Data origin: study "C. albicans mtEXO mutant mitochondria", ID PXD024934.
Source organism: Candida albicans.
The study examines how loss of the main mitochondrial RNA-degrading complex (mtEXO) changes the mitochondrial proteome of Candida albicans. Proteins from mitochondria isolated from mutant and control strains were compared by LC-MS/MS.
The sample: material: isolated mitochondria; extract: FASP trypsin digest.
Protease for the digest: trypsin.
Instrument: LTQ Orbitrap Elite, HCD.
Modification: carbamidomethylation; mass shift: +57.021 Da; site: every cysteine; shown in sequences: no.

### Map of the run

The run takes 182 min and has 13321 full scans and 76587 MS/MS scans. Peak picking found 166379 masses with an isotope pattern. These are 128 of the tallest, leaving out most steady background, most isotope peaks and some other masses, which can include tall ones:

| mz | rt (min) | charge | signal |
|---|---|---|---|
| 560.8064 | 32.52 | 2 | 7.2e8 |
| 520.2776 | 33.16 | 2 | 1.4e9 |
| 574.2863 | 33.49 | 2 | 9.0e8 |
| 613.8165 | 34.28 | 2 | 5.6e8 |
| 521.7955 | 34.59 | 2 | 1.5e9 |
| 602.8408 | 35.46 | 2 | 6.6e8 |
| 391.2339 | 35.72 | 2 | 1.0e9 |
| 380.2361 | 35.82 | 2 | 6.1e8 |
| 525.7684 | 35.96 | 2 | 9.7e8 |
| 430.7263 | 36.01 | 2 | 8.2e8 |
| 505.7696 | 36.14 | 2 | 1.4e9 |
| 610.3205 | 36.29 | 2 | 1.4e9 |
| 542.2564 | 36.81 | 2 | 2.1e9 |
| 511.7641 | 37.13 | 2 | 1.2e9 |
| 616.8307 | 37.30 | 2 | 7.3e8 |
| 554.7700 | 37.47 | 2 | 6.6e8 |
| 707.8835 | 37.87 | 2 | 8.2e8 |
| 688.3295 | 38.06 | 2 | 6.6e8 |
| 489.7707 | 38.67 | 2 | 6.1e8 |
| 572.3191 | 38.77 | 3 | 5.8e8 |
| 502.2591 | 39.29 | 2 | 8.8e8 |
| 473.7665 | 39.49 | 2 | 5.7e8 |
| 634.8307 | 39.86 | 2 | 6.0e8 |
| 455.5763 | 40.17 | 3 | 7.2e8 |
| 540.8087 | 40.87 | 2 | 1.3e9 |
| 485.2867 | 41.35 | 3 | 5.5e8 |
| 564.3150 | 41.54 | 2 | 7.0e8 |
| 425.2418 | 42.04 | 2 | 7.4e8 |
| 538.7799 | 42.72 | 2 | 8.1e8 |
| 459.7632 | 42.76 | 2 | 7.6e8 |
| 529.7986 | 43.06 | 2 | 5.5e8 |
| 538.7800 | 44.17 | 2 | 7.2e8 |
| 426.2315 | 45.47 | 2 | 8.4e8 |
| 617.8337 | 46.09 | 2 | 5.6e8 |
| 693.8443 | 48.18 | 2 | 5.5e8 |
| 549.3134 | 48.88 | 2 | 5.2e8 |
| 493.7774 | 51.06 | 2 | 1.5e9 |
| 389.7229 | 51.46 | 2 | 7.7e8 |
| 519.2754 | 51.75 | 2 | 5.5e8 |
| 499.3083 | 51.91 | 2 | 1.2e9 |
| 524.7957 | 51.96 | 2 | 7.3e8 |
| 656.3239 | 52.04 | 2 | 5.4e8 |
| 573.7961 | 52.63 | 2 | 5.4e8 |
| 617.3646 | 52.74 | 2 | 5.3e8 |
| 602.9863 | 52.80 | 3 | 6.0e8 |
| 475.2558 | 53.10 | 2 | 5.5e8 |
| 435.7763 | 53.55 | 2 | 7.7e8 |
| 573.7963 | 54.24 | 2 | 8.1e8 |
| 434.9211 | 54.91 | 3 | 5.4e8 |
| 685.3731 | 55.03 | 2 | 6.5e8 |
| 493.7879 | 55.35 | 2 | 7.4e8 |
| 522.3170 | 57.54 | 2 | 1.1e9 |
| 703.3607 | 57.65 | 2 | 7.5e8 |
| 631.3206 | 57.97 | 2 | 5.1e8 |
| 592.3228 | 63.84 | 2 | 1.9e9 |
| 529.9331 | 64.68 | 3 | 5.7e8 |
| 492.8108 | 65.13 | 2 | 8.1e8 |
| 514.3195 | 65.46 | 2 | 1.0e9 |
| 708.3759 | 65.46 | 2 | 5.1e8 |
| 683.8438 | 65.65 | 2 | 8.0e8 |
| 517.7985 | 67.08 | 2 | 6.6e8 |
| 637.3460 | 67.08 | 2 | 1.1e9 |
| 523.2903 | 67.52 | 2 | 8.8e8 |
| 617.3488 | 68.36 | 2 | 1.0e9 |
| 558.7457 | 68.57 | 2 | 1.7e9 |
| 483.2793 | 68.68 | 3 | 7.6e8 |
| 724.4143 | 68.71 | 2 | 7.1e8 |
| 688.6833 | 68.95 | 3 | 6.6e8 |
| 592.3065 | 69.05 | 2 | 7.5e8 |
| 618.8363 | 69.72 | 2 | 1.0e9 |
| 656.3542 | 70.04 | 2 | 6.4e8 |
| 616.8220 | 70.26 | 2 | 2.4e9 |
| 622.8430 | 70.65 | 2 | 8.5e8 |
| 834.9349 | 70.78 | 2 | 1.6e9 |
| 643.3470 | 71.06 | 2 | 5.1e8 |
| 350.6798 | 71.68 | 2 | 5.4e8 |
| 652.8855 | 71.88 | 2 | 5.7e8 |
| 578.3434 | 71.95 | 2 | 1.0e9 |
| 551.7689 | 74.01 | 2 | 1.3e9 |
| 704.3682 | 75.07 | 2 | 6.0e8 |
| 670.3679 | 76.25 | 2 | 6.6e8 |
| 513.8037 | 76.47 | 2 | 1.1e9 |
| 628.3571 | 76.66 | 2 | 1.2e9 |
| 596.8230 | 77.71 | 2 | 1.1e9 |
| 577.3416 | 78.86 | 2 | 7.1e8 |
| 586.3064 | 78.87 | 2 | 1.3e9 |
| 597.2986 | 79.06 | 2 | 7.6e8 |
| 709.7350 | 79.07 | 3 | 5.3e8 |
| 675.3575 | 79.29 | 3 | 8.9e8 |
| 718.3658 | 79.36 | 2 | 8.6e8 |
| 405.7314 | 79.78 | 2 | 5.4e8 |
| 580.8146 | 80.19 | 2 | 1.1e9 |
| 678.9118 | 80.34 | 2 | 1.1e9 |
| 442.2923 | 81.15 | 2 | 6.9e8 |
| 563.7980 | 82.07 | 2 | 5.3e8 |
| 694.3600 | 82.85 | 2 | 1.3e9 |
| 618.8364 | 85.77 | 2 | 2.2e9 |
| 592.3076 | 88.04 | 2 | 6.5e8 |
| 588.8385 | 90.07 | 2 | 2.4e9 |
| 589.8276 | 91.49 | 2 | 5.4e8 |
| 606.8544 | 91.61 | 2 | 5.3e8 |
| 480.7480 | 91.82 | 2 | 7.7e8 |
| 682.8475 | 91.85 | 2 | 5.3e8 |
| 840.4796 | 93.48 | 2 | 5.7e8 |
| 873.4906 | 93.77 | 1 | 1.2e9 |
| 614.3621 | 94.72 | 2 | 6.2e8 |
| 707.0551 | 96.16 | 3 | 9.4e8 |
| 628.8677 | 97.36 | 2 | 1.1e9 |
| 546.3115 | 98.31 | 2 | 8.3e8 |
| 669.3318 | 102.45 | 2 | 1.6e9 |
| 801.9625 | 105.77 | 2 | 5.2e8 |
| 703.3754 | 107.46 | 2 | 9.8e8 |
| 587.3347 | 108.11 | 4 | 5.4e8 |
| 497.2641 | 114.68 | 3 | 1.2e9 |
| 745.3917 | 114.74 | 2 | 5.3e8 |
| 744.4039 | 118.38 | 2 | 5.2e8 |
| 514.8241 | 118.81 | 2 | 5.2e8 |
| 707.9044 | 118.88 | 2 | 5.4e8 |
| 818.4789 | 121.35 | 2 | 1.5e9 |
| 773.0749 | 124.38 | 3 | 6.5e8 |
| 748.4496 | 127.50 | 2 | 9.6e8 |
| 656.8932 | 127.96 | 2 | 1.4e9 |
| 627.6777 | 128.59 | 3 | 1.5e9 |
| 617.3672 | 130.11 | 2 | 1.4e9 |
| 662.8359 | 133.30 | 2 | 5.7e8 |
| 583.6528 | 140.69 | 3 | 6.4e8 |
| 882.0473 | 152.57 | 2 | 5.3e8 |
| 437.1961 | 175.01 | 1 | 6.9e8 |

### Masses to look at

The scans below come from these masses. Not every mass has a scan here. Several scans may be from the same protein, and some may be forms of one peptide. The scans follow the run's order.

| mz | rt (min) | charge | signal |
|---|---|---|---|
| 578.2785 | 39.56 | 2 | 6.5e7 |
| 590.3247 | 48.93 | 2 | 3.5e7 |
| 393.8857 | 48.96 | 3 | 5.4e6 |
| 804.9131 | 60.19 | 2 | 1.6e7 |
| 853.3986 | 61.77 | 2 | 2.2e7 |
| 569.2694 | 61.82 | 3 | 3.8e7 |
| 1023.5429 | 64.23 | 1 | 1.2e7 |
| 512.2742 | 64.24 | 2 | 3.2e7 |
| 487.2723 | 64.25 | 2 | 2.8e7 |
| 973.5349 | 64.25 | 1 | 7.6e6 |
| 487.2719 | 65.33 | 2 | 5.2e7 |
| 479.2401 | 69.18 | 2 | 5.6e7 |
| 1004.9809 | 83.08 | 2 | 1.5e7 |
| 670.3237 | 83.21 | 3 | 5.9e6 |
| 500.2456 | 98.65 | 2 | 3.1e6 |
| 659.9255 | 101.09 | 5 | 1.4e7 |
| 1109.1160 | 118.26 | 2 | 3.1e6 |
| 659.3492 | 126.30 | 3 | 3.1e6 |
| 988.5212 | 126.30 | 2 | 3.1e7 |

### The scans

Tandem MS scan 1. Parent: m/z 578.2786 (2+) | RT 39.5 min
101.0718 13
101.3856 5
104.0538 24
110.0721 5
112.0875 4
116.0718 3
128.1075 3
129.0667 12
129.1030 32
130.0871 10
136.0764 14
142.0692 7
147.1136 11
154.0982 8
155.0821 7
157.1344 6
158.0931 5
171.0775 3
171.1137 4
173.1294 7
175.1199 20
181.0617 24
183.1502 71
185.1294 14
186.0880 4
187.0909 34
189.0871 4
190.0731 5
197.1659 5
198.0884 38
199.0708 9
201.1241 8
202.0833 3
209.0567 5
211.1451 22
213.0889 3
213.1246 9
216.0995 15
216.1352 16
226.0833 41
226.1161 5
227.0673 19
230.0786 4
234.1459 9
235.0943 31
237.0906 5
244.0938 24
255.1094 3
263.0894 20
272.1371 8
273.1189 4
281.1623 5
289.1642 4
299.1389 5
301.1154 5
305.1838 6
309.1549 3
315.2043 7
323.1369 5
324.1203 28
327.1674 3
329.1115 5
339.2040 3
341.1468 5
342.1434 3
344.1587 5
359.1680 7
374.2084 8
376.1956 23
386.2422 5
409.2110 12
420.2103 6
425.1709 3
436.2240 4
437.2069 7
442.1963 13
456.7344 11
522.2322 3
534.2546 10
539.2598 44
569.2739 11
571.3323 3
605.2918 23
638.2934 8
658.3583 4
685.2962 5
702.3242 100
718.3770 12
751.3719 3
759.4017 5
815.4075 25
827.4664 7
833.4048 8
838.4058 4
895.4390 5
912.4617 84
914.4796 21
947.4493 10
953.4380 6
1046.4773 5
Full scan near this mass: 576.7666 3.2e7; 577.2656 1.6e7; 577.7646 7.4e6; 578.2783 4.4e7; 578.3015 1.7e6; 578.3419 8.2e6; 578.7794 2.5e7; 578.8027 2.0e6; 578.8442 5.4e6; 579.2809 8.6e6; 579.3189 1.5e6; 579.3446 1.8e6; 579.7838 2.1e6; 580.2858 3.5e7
Peak identities:
y1 +R: 175.12
y2 +N: 289.16
y3 +S: 376.20
y4 +Y: 539.26
y5 +Y: 702.32
y6 +I: 815.41
y7 +P: 912.46
y7^2: 456.73
b2 +QD: 244.09
b3 +P: 341.15
y1-17: 158.09
y2-17: 272.14
y3-17: 359.17
y4-17: 522.23
y5-17: 685.30
y7-17: 895.44
b2-18: 226.08
b2-17: 227.07
b3-18: 323.14
b3-17: 324.12
b4-18: 436.22
b4-17: 437.21
a1: 101.07
a2: 216.10
prec-18^2: 569.27
int. PI-28: 183.15
int. SN: 202.08
int. PI: 211.15
int. DP: 213.09
int. PIY: 374.21
immonium R-17: 112.09
immonium Y: 136.08
Best match: QDPIYYSNR (prob. 99%)
From: Protein channel (TOM70, Q59LZ5)
Probably mixed in: VTDSLGNEYR/2 at m/z 577.28, with b2 201.12, y5 638.29, y6 751.37, y7 838.41, y8 953.44

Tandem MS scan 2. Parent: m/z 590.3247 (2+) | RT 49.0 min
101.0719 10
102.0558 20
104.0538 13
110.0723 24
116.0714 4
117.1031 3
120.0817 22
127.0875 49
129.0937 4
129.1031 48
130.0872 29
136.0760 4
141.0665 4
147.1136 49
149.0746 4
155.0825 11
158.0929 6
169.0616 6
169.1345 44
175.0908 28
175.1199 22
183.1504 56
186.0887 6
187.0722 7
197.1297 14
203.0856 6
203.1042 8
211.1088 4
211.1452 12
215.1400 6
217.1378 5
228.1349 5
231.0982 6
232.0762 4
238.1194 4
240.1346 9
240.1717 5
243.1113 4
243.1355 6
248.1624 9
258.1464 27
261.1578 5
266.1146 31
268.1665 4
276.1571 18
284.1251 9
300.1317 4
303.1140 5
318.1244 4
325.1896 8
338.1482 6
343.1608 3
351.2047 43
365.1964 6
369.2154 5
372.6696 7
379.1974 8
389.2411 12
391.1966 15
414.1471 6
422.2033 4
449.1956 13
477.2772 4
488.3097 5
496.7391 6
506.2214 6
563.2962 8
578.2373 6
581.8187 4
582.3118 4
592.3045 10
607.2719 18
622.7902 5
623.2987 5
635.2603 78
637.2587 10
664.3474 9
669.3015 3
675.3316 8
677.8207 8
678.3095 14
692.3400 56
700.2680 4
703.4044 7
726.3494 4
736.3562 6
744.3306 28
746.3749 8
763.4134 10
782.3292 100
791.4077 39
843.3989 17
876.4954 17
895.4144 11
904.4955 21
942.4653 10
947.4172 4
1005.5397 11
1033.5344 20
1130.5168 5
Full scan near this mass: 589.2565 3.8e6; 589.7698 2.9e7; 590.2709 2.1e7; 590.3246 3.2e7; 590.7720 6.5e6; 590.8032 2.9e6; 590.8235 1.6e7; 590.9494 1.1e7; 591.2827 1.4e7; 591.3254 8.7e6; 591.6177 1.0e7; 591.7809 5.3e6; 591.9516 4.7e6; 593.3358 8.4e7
Peak identities:
y1 +K: 147.11
y2 +E: 276.16
y3 +L: 389.24
y4 +V: 488.31
b5: 563.30
b6 +E: 692.34
b7 +V: 791.41
b8 +L: 904.50
b9 +E: 1033.53
y1-18: 129.10
y1-17: 130.09
y2-18: 258.15
a6: 664.35
a7: 763.41
a8: 876.50
a9: 1005.54
immonium E: 102.06
immonium F: 120.08
Best match: RATSFEVLEK (prob. 98%)
From: Protein channel (TOM70, Q59LZ5)
Probably mixed in: EGPIFGENCR/2 at m/z 589.77, with y1 175.12, b2 187.07, b3 284.13, y3 449.20, y4 578.24, y5 635.26, y6 782.33, y7 895.41

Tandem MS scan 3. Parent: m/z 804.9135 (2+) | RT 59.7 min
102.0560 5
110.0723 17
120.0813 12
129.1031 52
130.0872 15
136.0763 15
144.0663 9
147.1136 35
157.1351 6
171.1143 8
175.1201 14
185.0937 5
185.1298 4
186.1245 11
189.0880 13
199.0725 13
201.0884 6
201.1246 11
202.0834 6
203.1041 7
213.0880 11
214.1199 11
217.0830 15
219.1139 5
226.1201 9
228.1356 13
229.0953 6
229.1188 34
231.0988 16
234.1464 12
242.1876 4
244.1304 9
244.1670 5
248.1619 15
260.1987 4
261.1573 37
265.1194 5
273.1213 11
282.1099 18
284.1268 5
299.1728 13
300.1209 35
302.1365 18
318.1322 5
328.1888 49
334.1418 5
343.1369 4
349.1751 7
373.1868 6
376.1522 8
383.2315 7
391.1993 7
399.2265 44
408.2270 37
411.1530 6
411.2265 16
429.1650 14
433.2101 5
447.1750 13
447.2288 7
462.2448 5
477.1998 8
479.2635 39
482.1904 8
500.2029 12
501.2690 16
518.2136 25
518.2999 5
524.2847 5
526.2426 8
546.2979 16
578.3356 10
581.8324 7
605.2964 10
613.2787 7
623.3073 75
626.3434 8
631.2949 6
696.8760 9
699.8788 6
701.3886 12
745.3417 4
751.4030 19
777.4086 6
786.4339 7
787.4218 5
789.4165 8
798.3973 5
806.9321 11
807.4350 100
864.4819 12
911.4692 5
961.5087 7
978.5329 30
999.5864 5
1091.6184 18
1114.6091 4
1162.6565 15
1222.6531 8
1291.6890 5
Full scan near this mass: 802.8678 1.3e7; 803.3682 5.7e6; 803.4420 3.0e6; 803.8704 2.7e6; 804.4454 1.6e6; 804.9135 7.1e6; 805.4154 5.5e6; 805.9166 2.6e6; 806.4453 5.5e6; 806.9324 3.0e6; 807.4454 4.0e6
Peak identities:
y1 +K: 147.11
y2 +T: 248.16
y3 +Y: 411.23
y5 +PD: 623.31
y6 +K: 751.40
y7 +L: 864.48
y8 +N: 978.53
y9 +I: 1091.62
y10 +A: 1162.66
y10^2: 581.83
y11 +E: 1291.69
y12^2 +T: 696.88
b2 +DT: 217.08
b3 +T: 318.13
b4 +E: 447.18
b5 +A: 518.21
b6 +I: 631.29
b7 +N: 745.34
y1-18: 129.10
y1-17: 130.09
y5-18: 605.30
y8-17: 961.51
b2-18: 199.07
b3-18: 300.12
b4-18: 429.17
b5-18: 500.20
b6-18: 613.28
a2: 189.09
int. TEA-18: 284.13
int. AIN: 299.17
int. TEA: 302.14
int. PDY: 376.15
int. PDYT: 477.20
immonium E: 102.06
immonium Y: 136.08
Best match: DTTEAINLKPDYTK (prob. 99%)
From: Protein channel (TOM70, Q59LZ5)

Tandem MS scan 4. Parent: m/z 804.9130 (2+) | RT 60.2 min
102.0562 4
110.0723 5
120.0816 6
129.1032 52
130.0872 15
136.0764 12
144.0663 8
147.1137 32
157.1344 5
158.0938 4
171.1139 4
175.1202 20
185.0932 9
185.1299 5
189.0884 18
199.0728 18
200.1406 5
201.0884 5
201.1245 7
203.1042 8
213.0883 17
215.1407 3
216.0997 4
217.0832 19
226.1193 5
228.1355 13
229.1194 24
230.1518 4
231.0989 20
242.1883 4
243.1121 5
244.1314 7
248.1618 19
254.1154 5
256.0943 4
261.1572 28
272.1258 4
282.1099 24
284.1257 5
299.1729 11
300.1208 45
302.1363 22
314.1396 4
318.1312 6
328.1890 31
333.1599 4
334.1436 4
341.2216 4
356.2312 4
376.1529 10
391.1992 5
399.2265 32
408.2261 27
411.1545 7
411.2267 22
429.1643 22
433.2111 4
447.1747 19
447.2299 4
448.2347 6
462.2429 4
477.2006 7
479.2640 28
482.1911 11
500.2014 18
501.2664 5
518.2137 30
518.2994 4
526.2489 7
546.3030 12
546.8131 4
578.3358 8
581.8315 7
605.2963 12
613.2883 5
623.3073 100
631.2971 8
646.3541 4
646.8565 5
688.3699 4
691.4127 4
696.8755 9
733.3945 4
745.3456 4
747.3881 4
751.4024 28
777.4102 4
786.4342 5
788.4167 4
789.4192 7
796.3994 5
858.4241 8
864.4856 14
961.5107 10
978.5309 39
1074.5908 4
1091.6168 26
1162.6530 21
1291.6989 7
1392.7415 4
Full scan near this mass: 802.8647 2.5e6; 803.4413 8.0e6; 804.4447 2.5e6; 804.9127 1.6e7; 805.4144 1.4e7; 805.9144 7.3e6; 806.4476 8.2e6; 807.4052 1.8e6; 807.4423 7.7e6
Same precursor as scan 3. Recurring here: scan 3's y6, y7, y8, y9, y10, y10^2, y11 and y12^2.
Peak identities:
y1 +K: 147.11
y2 +T: 248.16
y3 +Y: 411.23
y4 +D: 526.25
y5 +P: 623.31
y6 +K: 751.40
y7 +L: 864.49
y8 +N: 978.53
y9 +I: 1091.62
y10 +A: 1162.65
y10^2: 581.83
y11 +E: 1291.70
y11^2: 646.35
y12 +T: 1392.74
y12^2: 696.88
b2 +DT: 217.08
b3 +T: 318.13
b4 +E: 447.17
b5 +A: 518.21
b6 +I: 631.30
b7 +N: 745.35
b8 +L: 858.42
y1-18: 129.10
y1-17: 130.09
y2-18: 230.15
y5-18: 605.30
y6-18: 733.39
y8-17: 961.51
y9-17: 1074.59
b2-18: 199.07
b3-18: 300.12
b4-18: 429.16
b5-18: 500.20
b6-18: 613.29
a2: 189.09
prec-17^2: 796.40
int. AI-28: 157.13
int. PD-28: 185.09
int. AI: 185.13
int. IN-28: 200.14
int. EA: 201.09
int. TT: 203.10
int. PD: 213.09
int. IN: 228.14
int. TE: 231.10
int. LK: 242.19
int. TEA-18: 284.13
int. AIN: 299.17
int. TEA: 302.14
int. INL: 341.22
int. NLK: 356.23
int. PDY: 376.15
int. PDYT: 477.20
immonium E: 102.06
immonium Y: 136.08
y11^2 iso1: 646.86
Best match: DTTEAINLKPDYTK (prob. 99%)
From: Protein channel (TOM70, Q59LZ5)

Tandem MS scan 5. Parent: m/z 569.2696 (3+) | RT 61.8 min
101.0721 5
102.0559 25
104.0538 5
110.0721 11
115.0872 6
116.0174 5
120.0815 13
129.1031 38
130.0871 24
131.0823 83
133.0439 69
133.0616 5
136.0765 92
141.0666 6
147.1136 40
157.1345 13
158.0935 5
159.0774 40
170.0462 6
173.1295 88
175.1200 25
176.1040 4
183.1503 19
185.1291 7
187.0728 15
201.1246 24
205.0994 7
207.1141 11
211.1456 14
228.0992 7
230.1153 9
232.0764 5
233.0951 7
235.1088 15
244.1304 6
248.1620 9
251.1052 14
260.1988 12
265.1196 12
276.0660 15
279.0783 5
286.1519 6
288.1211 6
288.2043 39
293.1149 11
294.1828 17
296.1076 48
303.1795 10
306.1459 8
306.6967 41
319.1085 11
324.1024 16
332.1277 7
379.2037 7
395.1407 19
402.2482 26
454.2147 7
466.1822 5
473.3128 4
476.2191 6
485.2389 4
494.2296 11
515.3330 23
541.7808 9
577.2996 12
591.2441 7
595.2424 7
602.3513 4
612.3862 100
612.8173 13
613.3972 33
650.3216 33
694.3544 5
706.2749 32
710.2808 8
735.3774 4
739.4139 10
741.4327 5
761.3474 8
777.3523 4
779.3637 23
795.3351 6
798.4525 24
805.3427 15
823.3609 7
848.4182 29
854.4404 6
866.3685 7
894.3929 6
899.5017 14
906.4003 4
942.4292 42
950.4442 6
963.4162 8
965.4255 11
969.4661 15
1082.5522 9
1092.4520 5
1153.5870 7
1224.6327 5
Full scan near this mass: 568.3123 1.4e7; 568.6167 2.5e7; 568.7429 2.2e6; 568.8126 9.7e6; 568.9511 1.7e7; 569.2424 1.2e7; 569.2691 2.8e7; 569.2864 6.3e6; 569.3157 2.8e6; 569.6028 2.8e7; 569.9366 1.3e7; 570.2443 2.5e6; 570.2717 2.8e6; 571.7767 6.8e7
Peak identities:
y1 +K: 147.11
y2 +I: 260.20
y4 +NV: 473.31
y5 +E: 602.35
y6 +H: 739.41
y7 +D: 854.44
y8 +D: 969.47
y8^2: 485.24
y9 +L: 1082.55
y9^2: 541.78
y10 +A: 1153.59
y10^2: 577.30
y11 +A: 1224.63
y11^2: 612.82
y12^2 +Y: 694.35
b2 +SA: 159.08
b3 +C: 319.11
y1-18: 129.10
y1-17: 130.09
b2-18: 141.07
a2: 131.08
int. YAA: 306.15
int. ACY: 395.14
immonium E: 102.06
immonium H: 110.07
immonium C(cam): 133.04
immonium Y: 136.08
Best match: SACYAALDDHENVIK (prob. 99%)
From: Protein channel (TOM70, Q59LZ5)
Probably mixed in: KDMTDDVTGEPLVQR/3 at m/z 568.62, with y1 175.12, b2 244.13, y2 303.18, y3 402.25, b4 476.22, y4 515.33, b5 591.24, y5 612.39, b6 706.27, y6 741.43, y7 798.45, b7 805.34, y8 899.50, b9 963.42, b10 1092.45

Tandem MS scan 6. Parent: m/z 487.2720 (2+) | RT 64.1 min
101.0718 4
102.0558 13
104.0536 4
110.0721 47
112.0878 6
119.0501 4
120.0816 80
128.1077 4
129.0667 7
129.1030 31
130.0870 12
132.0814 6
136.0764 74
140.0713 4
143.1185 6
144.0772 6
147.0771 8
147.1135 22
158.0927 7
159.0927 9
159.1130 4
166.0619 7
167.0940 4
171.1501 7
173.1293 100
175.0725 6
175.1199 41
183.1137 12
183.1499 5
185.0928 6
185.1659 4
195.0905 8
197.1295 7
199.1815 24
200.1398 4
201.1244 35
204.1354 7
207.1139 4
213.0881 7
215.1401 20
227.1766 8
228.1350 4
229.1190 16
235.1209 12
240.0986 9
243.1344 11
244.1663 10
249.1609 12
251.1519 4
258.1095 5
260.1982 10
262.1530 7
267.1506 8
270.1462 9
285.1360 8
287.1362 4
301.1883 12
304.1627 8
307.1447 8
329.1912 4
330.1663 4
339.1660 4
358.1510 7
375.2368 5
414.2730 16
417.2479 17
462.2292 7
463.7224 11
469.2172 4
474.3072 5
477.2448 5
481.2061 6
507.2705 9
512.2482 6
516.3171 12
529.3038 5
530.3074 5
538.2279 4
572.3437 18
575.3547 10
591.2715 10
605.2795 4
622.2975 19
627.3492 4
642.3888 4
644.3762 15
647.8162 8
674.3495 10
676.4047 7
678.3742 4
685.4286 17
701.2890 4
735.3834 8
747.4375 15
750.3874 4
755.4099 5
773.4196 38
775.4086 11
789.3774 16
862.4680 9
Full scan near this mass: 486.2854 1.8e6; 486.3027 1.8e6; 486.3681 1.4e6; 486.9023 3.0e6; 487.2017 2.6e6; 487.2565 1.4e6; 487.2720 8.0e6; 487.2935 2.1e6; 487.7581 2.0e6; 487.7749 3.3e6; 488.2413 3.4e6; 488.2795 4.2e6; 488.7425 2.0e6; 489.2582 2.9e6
Peak identities:
y1 +R: 175.12
y2 +E: 304.16
y3 +L: 417.25
y4 +V: 516.32
y5 +Q: 644.38
y6 +E: 773.42
b2 +SI: 201.12
b3 +E: 330.17
y1-17: 158.09
y2-17: 287.14
y5-17: 627.35
y6-18: 755.41
b2-18: 183.11
a2: 173.13
immonium Q: 101.07
immonium E: 102.06
immonium R-17: 112.09
Best match: SIEQVLER (prob. 99%)
From: Protein channel (TOM70, Q59LZ5)

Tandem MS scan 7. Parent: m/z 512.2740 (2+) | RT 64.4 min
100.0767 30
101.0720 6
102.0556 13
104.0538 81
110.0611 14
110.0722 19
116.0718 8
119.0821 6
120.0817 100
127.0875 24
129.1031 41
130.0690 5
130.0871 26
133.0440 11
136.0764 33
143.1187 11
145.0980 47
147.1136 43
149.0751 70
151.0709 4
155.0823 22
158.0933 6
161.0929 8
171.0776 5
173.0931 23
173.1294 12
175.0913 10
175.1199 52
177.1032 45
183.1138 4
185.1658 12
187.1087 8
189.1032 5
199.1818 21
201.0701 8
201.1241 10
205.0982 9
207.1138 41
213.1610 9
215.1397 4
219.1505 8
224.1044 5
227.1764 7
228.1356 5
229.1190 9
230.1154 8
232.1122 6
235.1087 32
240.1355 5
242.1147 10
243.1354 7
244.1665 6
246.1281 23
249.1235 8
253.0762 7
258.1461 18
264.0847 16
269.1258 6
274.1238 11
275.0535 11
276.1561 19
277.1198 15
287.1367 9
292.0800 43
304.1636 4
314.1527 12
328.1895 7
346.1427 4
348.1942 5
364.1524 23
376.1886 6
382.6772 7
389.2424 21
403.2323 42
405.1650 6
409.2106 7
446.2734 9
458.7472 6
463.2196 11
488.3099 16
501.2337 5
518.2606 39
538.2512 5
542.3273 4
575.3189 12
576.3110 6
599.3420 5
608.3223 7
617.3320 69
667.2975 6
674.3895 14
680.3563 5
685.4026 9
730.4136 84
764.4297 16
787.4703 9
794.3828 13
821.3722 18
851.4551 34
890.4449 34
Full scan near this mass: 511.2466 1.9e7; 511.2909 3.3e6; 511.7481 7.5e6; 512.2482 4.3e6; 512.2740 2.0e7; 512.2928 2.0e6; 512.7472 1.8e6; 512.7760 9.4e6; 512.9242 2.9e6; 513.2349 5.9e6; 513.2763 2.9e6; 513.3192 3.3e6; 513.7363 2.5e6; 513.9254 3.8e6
Against scan 2, the neutral mass is about 156.10 Da lighter. Shared peaks include scan 2's y1, y2, y3 and y4.
Peak identities:
y1 +K: 147.11
y2 +E: 276.16
y3 +L: 389.24
y4 +V: 488.31
y6 +FE: 764.43
y7 +S: 851.46
b2 +AT: 173.09
y1-18: 129.10
y1-17: 130.09
y2-18: 258.15
y5-18: 599.34
b2-18: 155.08
b3-18: 242.11
a2: 145.10
int. SFE-18: 346.14
int. SFE: 364.15
int. FEV: 376.19
int. SFEV: 463.22
immonium E: 102.06
immonium F: 120.08
Best match: ATSFEVLEK (prob. 99%)
From: Protein channel (TOM70, Q59LZ5)
Probably mixed in: MCLVDVER/2 at m/z 511.25, with y1 175.12, b2 292.08, y2 304.16, y3 403.23, b3 405.17, y4 518.26, y5 617.33, y6 730.41, y7 890.44

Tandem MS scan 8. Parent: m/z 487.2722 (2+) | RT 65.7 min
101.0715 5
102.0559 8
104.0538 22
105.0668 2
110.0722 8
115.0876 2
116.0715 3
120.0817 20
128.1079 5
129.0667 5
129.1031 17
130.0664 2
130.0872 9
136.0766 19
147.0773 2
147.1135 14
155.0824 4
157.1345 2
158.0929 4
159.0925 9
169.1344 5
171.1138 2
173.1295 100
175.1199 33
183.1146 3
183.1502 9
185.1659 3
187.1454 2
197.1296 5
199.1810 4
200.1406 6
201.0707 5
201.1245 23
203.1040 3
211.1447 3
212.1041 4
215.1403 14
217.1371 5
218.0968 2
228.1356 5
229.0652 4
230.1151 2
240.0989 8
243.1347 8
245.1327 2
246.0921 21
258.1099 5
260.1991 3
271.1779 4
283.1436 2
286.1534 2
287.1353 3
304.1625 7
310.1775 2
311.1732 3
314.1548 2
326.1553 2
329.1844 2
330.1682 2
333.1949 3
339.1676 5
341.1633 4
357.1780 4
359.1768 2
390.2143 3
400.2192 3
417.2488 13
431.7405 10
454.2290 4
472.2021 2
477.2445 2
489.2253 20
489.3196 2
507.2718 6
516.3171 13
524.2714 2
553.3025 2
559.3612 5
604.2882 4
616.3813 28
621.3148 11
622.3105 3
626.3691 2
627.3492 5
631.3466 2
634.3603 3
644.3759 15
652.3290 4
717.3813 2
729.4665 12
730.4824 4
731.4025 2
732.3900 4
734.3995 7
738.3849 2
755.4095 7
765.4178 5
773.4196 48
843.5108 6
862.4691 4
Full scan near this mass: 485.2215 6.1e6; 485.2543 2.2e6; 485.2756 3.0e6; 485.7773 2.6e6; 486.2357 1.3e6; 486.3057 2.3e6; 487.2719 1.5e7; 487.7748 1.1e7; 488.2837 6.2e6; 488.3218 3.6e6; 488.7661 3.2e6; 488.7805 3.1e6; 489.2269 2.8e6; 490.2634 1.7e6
The same precursor as scan 6, but 2 min later. The peaks in common include that scan's b2, b3, y1, y2, y3, y4, y5 and y6.
Peak identities:
y1 +R: 175.12
y2 +E: 304.16
y3 +L: 417.25
y4 +V: 516.32
y5 +Q: 644.38
y6 +E: 773.42
b2 +SI: 201.12
b3 +E: 330.17
y1-17: 158.09
y2-18: 286.15
y2-17: 287.14
y3-17: 400.22
y5-18: 626.37
y5-17: 627.35
y6-18: 755.41
b2-18: 183.11
a2: 173.13
int. EQV-18: 339.17
int. EQV: 357.18
immonium Q: 101.07
immonium E: 102.06
Best match: SIEQVLER (prob. 99%)
From: Protein channel (TOM70, Q59LZ5)

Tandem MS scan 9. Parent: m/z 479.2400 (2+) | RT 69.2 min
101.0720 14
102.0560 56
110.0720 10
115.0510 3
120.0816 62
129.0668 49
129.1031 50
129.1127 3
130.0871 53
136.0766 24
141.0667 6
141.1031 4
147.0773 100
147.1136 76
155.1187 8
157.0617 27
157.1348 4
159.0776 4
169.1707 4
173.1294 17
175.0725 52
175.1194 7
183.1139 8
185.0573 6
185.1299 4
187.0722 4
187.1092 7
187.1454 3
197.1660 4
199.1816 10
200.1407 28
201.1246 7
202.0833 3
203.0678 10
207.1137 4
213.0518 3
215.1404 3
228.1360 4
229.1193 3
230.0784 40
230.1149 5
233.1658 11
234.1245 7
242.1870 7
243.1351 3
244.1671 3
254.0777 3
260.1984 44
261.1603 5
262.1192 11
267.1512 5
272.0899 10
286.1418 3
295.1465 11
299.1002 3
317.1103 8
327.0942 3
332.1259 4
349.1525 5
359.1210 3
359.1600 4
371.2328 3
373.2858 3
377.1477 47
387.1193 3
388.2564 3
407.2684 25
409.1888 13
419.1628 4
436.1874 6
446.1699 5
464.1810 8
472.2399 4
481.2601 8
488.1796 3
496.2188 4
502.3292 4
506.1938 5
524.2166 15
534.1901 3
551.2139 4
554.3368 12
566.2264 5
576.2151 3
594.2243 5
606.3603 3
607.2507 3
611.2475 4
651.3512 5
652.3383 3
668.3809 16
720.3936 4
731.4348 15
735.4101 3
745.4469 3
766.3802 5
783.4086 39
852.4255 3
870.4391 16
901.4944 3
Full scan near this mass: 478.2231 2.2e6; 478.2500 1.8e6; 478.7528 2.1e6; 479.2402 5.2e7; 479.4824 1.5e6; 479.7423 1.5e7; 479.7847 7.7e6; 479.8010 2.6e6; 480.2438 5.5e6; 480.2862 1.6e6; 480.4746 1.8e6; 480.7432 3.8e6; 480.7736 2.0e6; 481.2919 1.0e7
Peak identities:
y1 +K: 147.11
y2 +I: 260.20
y3 +F: 407.27
y4 +F: 554.34
y5 +N: 668.38
y6 +D: 783.41
y7 +S: 870.44
b2 +SS: 175.07
b5 +DNF: 551.21
y1-18: 129.10
y1-17: 130.09
y2-18: 242.19
y5-17: 651.35
y6-17: 766.38
y7-18: 852.43
b2-18: 157.06
b3-18: 272.09
b4-17: 387.12
b5-17: 534.19
a2: 147.08
int. SD-18: 185.06
int. DN-28: 202.08
int. SD: 203.07
int. DN: 230.08
int. FI-28: 233.17
int. NF-28: 234.12
int. FI: 261.16
int. NF: 262.12
int. FF-28: 267.15
int. FF: 295.15
int. SDN-18: 299.10
int. SDN: 317.11
int. DNF: 377.15
int. NFF: 409.19
int. SDNF: 464.18
int. DNFF: 524.22
immonium F: 120.08
Best match: SSDNFFIK (prob. 99%)
From: Protein channel (TOM70, Q59LZ5)

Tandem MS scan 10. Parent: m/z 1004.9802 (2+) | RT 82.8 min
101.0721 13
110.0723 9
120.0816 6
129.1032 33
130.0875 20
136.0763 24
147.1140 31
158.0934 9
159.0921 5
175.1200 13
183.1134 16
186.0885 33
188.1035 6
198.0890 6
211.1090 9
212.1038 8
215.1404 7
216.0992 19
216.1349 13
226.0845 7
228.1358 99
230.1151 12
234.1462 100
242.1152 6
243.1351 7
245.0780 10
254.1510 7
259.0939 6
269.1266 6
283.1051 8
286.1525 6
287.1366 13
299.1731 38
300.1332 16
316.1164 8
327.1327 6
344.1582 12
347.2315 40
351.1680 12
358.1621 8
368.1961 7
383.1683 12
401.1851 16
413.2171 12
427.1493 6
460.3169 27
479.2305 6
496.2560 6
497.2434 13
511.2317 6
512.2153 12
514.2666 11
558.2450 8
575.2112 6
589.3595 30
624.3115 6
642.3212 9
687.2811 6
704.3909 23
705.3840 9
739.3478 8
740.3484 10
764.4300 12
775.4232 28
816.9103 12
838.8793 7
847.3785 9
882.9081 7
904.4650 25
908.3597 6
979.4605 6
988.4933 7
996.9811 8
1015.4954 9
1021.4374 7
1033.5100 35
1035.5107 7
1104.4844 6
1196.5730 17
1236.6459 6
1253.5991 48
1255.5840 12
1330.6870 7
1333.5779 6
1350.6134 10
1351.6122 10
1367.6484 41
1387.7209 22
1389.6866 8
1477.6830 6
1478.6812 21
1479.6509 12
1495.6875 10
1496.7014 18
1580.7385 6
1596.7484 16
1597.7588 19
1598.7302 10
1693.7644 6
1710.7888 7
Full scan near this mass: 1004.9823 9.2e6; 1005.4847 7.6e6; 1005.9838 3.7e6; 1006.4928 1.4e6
Peak identities:
y1 +K: 147.11
y2 +S: 234.15
y3 +I: 347.23
y4 +L: 460.32
y5 +E: 589.36
y6 +D: 704.39
y7 +A: 775.42
y8 +E: 904.47
y9 +E: 1033.51
y10 +Y: 1196.57
y11 +G: 1253.60
y12 +N: 1367.65
y13 +Q: 1495.69
y14 +T: 1596.75
y15 +N: 1710.79
b2 +IN: 228.14
b3 +A: 299.17
b4 +N: 413.22
b5 +T: 514.27
b6 +Q: 642.32
y1-18: 129.10
y1-17: 130.09
y2-18: 216.13
y9-18: 1015.50
y12-17: 1350.61
y13-18: 1477.68
y13-17: 1478.68
y15-17: 1693.76
y15-17^2: 847.38
y16-17^2: 882.91
b2-17: 211.11
b5-18: 496.26
b5-17: 497.24
b6-18: 624.31
b7-17: 739.35
int. NA-28: 158.09
int. NA: 186.09
int. NT-28: 188.10
int. NT-18: 198.09
int. TQ-18: 212.10
int. EL-28: 215.14
int. NT: 216.10
int. TQ: 230.12
int. EL: 243.14
int. DE: 245.08
int. EE: 259.09
int. ANT-18: 269.13
int. ANT: 287.14
int. NAN: 300.13
int. EAD: 316.12
int. NTQ: 344.16
int. DEL: 358.16
immonium Q: 101.07
immonium Y: 136.08
y12-17 iso1: 1351.61
y13 iso1: 1496.70
y14 iso1: 1597.76
Best match: INANTQNGYEEADELISK (prob. 99%)
From: Protein channel (TOM70, Q59LZ5)

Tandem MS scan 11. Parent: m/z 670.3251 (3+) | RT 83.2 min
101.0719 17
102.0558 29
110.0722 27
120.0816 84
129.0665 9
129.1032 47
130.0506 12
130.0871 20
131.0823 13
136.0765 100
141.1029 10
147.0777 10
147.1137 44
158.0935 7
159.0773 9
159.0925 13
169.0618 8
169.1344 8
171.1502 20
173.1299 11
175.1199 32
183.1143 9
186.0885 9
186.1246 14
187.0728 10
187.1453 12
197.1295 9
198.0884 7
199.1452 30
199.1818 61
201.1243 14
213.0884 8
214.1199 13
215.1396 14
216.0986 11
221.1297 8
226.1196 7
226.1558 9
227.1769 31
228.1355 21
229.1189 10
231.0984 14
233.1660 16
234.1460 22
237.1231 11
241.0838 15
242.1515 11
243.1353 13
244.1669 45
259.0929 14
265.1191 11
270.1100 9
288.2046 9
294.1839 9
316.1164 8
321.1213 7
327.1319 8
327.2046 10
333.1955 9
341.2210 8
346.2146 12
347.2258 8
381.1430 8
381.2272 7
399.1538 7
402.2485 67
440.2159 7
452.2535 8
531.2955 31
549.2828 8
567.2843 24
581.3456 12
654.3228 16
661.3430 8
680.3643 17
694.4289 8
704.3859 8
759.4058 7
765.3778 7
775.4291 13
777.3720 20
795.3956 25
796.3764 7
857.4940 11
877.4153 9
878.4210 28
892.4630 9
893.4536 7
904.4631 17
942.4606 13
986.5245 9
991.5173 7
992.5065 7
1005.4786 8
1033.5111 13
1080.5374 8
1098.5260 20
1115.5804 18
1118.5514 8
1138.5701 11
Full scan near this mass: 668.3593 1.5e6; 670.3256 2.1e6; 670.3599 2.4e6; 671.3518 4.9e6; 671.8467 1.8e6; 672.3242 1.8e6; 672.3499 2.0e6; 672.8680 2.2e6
Same neutral mass as scan 10, at another charge and at about the same time. Shared peaks include scan 10's b2, y1, y2, y6, y7, y8 and y9.
Peak identities:
y1 +K: 147.11
y2 +S: 234.15
y6: 704.39
y7 +A: 775.43
y8 +E: 904.46
y9 +E: 1033.51
b2 +IN: 228.14
y1-18: 129.10
y1-17: 130.09
immonium Q: 101.07
immonium E: 102.06
immonium Y: 136.08
Best match: INANTQNGYEEADELISK (prob. 90%)
From: Protein channel (TOM70, Q59LZ5)

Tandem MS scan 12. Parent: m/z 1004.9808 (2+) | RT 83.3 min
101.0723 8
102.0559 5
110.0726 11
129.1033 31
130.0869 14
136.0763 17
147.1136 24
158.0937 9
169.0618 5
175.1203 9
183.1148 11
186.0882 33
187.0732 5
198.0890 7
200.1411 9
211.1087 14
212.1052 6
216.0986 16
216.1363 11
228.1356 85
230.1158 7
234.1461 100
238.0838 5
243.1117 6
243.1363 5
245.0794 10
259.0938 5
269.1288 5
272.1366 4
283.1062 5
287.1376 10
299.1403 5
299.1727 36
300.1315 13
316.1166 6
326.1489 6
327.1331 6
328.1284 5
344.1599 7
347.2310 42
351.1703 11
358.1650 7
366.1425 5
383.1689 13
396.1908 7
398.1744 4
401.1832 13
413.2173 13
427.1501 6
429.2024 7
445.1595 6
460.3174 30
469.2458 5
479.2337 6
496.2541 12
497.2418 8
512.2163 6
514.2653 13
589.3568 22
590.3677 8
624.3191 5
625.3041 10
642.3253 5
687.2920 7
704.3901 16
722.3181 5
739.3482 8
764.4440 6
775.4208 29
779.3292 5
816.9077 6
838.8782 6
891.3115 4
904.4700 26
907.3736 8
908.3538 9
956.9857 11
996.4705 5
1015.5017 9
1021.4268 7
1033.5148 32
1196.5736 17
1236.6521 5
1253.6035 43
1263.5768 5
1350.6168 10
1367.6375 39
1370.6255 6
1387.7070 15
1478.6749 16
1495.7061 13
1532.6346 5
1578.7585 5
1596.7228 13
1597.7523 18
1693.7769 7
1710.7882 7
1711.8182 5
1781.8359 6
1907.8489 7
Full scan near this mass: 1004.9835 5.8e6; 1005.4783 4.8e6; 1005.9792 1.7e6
The same precursor as scan 10. Shared peaks include that scan's y7, y8, y9, y10, y11, y12, y13 and y15.
Peak identities:
y1 +K: 147.11
y2 +S: 234.15
y3 +I: 347.23
y4 +L: 460.32
y5 +E: 589.36
y6 +D: 704.39
y7 +A: 775.42
y8 +E: 904.47
y9 +E: 1033.51
y10 +Y: 1196.57
y11 +G: 1253.60
y12 +N: 1367.64
y13 +Q: 1495.71
y15 +NT: 1710.79
y16 +A: 1781.84
b2 +IN: 228.14
b3 +A: 299.17
b4 +N: 413.22
b5 +T: 514.27
b6 +Q: 642.33
y1-18: 129.10
y1-17: 130.09
y2-18: 216.14
y9-18: 1015.50
y12-17: 1350.62
y13-17: 1478.67
y14-18: 1578.76
y15-17: 1693.78
b2-17: 211.11
b4-17: 396.19
b5-18: 496.25
b5-17: 497.24
b6-18: 624.32
b6-17: 625.30
b7-17: 739.35
b14-17: 1532.63
a2: 200.14
prec-17^2: 996.47
int. NA-28: 158.09
int. NA: 186.09
int. AD: 187.07
int. NT-18: 198.09
int. TQ-18: 212.11
int. NT: 216.10
int. TQ: 230.12
int. QN: 243.11
int. EL: 243.14
int. DE: 245.08
int. EE: 259.09
int. ANT: 287.14
int. NAN: 300.13
int. EAD: 316.12
int. NTQ-18: 326.15
int. NTQ: 344.16
int. DEL: 358.17
int. NANT: 401.18
int. ADEL: 429.20
int. EEAD: 445.16
immonium Q: 101.07
immonium E: 102.06
immonium Y: 136.08
Best match: INANTQNGYEEADELISK (prob. 99%)
From: Protein channel (TOM70, Q59LZ5)

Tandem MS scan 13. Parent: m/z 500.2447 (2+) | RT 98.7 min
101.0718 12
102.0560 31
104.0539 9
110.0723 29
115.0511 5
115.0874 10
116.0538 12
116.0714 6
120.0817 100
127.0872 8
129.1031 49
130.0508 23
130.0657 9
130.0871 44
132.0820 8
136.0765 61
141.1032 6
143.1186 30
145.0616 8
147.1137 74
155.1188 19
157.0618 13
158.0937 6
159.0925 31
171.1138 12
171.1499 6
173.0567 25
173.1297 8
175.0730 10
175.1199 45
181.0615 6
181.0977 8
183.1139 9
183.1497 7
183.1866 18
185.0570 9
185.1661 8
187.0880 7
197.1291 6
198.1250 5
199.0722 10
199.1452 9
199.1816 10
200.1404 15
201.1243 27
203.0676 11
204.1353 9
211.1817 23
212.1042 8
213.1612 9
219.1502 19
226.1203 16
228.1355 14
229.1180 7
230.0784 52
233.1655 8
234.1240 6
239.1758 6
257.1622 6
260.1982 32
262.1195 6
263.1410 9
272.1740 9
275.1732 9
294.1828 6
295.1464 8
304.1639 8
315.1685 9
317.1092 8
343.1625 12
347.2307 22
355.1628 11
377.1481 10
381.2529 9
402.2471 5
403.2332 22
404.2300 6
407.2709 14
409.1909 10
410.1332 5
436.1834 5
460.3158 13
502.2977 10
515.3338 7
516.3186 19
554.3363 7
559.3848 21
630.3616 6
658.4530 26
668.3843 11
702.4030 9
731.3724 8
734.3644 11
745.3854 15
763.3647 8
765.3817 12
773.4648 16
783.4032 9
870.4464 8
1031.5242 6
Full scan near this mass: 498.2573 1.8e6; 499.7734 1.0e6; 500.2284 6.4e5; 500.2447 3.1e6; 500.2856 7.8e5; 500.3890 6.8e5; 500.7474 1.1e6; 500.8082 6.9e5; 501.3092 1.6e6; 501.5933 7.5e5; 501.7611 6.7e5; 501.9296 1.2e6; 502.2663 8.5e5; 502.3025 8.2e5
Against scan 9, the neutral mass is about 42.01 Da heavier. Recurring here: that scan's y1, y2, y3, y4, y5, y6 and y7.
Peak identities:
y1 +K: 147.11
y2 +I: 260.20
y3 +F: 407.27
y4 +F: 554.34
y5 +N: 668.38
y6 +D: 783.40
y7 +S: 870.45
b1 +[Acetyl]-S: 130.05
y1-18: 129.10
y1-17: 130.09
y6-18: 765.38
b2-18: 199.07
a1: 102.06
int. SDN: 317.11
int. DNF: 377.15
int. NFF: 409.19
immonium F: 120.08
Best match: [Acetyl]-SSDNFFIK (prob. 99%)
From: Protein channel (TOM70, Q59LZ5)

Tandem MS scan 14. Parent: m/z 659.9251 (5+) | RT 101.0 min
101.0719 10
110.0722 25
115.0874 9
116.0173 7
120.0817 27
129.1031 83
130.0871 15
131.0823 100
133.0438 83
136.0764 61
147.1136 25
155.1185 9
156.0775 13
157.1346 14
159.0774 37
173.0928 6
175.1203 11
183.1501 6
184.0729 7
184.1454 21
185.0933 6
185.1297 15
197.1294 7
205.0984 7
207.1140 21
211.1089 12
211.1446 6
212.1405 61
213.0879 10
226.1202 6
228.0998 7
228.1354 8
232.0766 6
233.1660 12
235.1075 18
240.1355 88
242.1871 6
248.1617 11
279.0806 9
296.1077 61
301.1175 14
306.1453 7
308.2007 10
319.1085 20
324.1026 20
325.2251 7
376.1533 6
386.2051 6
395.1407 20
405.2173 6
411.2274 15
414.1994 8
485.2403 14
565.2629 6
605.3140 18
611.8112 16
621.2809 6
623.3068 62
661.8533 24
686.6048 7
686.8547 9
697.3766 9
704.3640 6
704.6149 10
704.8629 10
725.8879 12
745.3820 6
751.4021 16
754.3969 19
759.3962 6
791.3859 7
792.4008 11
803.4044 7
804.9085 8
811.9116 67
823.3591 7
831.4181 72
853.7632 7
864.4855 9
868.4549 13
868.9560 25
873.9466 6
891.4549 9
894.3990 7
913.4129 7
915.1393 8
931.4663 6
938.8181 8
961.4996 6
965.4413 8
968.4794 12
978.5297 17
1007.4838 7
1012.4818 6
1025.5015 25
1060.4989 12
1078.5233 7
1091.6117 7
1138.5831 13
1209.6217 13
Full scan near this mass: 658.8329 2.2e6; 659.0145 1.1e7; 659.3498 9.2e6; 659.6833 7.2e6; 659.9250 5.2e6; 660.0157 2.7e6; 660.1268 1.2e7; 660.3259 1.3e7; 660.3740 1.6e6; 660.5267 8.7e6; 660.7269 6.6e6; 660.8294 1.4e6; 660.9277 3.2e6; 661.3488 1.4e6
Against scan 5, this peptide measures about 1589.80 Da heavier. The peaks in common include that scan's b2, b3 and y1.
Peak identities:
y1 +K: 147.11
y2 +T: 248.16
y3 +Y: 411.23
y5 +PD: 623.31
y6 +K: 751.40
y7 +L: 864.49
y8 +N: 978.53
y9 +I: 1091.61
y14^2: 804.91
y15^2 +K: 868.96
y22^3: 853.76
y23^3 +L: 891.45
y24^3 +A: 915.14
y25^3 +A: 938.82
b2 +SA: 159.08
b3 +C: 319.11
y1-18: 129.10
y1-17: 130.09
y8-17: 961.50
a2: 131.08
int. YAA: 306.15
int. PDY: 376.15
int. ACY: 395.14
immonium H: 110.07
immonium C(cam): 133.04
immonium Y: 136.08
Best match: SACYAALDDHENVIKDTTEAINLKPDYTK (prob. 99%)
From: Protein channel (TOM70, Q59LZ5)

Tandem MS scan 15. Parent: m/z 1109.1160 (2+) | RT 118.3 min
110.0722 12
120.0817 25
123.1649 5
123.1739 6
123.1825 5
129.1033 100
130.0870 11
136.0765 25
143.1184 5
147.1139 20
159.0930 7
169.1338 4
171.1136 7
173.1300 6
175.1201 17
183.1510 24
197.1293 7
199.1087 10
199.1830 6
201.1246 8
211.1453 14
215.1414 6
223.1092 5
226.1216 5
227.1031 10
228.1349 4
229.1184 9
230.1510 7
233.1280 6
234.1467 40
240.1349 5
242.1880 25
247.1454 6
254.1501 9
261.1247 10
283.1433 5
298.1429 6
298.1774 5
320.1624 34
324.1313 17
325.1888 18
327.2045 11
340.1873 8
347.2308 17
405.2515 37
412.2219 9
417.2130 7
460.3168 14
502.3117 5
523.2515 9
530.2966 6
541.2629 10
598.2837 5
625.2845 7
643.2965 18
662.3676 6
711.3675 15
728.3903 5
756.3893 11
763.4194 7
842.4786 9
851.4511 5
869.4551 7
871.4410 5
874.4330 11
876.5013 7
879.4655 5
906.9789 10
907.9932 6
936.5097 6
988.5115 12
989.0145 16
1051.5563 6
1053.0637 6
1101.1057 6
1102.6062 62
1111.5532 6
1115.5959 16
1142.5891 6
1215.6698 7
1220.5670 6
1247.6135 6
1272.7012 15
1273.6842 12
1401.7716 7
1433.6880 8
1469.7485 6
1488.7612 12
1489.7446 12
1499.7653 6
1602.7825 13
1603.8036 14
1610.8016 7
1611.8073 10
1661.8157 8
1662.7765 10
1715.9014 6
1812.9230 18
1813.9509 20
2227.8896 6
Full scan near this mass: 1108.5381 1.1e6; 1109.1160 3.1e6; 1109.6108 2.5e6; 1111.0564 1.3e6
Peak identities:
y1 +K: 147.11
y2 +S: 234.15
y3 +I: 347.23
y4 +I: 460.32
y6 +SD: 662.37
y7 +T: 763.42
y8 +L: 876.50
y10 +PE: 1102.61
y11 +L: 1215.67
y12 +G: 1272.70
y13 +E: 1401.77
y14 +S: 1488.76
y16 +IN: 1715.90
y17 +P: 1812.92
y17^2: 906.98
y18^2 +Y: 988.51
b2 +IK: 242.19
b3 +Y: 405.25
b4 +P: 502.31
b10: 1115.60
b16^2: 879.47
y1-18: 129.10
y1-17: 130.09
int. PIN: 325.19
int. LPE: 340.19
int. PINS: 412.22
int. PINSE: 541.26
int. PINSEG: 598.28
int. PELTSD: 643.30
immonium Y: 136.08
y18^2 iso1: 989.01
Best match: IKYPINSEGLPELTSDIISK (prob. 90%)
From: Protein channel (TOM70, Q59LZ5)

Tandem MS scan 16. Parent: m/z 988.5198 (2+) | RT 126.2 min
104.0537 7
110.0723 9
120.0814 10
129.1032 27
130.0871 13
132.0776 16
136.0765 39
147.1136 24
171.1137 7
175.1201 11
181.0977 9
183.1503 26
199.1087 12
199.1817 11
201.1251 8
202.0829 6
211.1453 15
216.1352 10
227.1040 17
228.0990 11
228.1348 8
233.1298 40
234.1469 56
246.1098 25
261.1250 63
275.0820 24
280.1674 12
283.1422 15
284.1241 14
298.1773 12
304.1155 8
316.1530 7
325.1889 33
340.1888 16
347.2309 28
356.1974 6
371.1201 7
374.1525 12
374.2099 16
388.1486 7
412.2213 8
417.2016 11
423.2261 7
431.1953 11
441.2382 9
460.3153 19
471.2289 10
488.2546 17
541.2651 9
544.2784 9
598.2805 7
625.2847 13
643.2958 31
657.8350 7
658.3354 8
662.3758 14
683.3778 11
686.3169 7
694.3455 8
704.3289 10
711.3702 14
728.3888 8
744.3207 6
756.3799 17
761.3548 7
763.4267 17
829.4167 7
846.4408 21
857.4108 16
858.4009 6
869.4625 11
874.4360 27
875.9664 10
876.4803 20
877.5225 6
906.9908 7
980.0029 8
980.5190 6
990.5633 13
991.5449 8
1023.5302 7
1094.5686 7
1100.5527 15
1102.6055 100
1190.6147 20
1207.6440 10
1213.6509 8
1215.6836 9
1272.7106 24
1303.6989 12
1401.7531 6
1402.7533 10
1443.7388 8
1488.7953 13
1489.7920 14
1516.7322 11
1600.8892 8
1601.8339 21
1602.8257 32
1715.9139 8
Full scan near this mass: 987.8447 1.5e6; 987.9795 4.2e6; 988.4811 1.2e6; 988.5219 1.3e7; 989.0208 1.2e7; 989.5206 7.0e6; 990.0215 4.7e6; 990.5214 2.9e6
Against scan 15, the neutral mass is about 241.19 Da lighter. The peaks in common include scan 15's y6, y7, y10, y11, y12, y13, y16 and y17^2. Shifted by that mass: that scan's b4 to 261.13 (b2 here).
Peak identities:
y1 +K: 147.11
y2 +S: 234.15
y3 +I: 347.23
y4 +I: 460.32
y6 +SD: 662.38
y7 +T: 763.43
y10 +PEL: 1102.61
y11 +L: 1215.68
y12 +G: 1272.71
y13 +E: 1401.75
y14 +S: 1488.80
y15 +N: 1602.83
y16 +I: 1715.91
y17^2 +P: 906.99
b2 +YP: 261.13
b3 +I: 374.21
b4 +N: 488.25
b6 +SE: 704.33
b7 +G: 761.35
b8 +L: 874.44
b14: 1516.73
y1-18: 129.10
y1-17: 130.09
y2-18: 216.14
b3-18: 356.20
b4-17: 471.23
b6-18: 686.32
b7-17: 744.32
b8-17: 857.41
a2: 233.13
a8: 846.44
prec-17^2: 980.00
int. GL: 171.11
int. PI-28: 183.15
int. PE-28: 199.11
int. IS: 201.13
int. NS: 202.08
int. PI: 211.15
int. PE: 227.10
int. IN: 228.13
int. TSD: 304.12
int. SDI: 316.15
int. PIN: 325.19
int. LPE: 340.19
int. NSEG: 388.15
int. PINS: 412.22
int. LTSD: 417.20
int. PELT: 441.24
int. PINSE: 541.27
int. PELTSD: 643.30
immonium Y: 136.08
y13 iso1: 1402.75
y14 iso1: 1489.79
Best match: YPINSEGLPELTSDIISK (prob. 99%)
From: Protein channel (TOM70, Q59LZ5)

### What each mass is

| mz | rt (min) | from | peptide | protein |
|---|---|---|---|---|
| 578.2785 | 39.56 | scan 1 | QDPIYYSNR | TOM70 |
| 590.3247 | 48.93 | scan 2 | RATSFEVLEK | TOM70 |
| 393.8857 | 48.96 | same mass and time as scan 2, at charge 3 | RATSFEVLEK | TOM70 |
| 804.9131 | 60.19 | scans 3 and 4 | DTTEAINLKPDYTK | TOM70 |
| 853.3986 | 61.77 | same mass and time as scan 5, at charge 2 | SACYAALDDHENVIK | TOM70 |
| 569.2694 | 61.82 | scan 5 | SACYAALDDHENVIK | TOM70 |
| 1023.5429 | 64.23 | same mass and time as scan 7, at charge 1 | ATSFEVLEK | TOM70 |
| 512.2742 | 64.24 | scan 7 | ATSFEVLEK | TOM70 |
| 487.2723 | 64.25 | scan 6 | SIEQVLER | TOM70 |
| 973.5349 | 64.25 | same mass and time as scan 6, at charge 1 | SIEQVLER | TOM70 |
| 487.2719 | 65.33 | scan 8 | SIEQVLER | TOM70 |
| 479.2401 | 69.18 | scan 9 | SSDNFFIK | TOM70 |
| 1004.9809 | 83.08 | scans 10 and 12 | INANTQNGYEEADELISK | TOM70 |
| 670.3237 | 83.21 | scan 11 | INANTQNGYEEADELISK | TOM70 |
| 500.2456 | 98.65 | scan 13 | [Acetyl]-SSDNFFIK | TOM70 |
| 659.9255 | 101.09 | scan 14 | SACYAALDDHENVIKDTTEAINLKPDYTK | TOM70 |
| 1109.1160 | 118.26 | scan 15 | IKYPINSEGLPELTSDIISK | TOM70 |
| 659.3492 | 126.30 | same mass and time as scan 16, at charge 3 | YPINSEGLPELTSDIISK | TOM70 |
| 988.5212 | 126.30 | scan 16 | YPINSEGLPELTSDIISK | TOM70 |

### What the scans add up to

- Scans 1, 2, 3, 4, 5, 6, 7, 8, 9, 10, 11, 12, 13, 14, 15 and 16: 11 peptides of Protein channel (TOM70, Q59LZ5). These scans cover residues 2-9, 110-129, 170-207, 212-221, 242-249 and 309-326 of its 629 residues.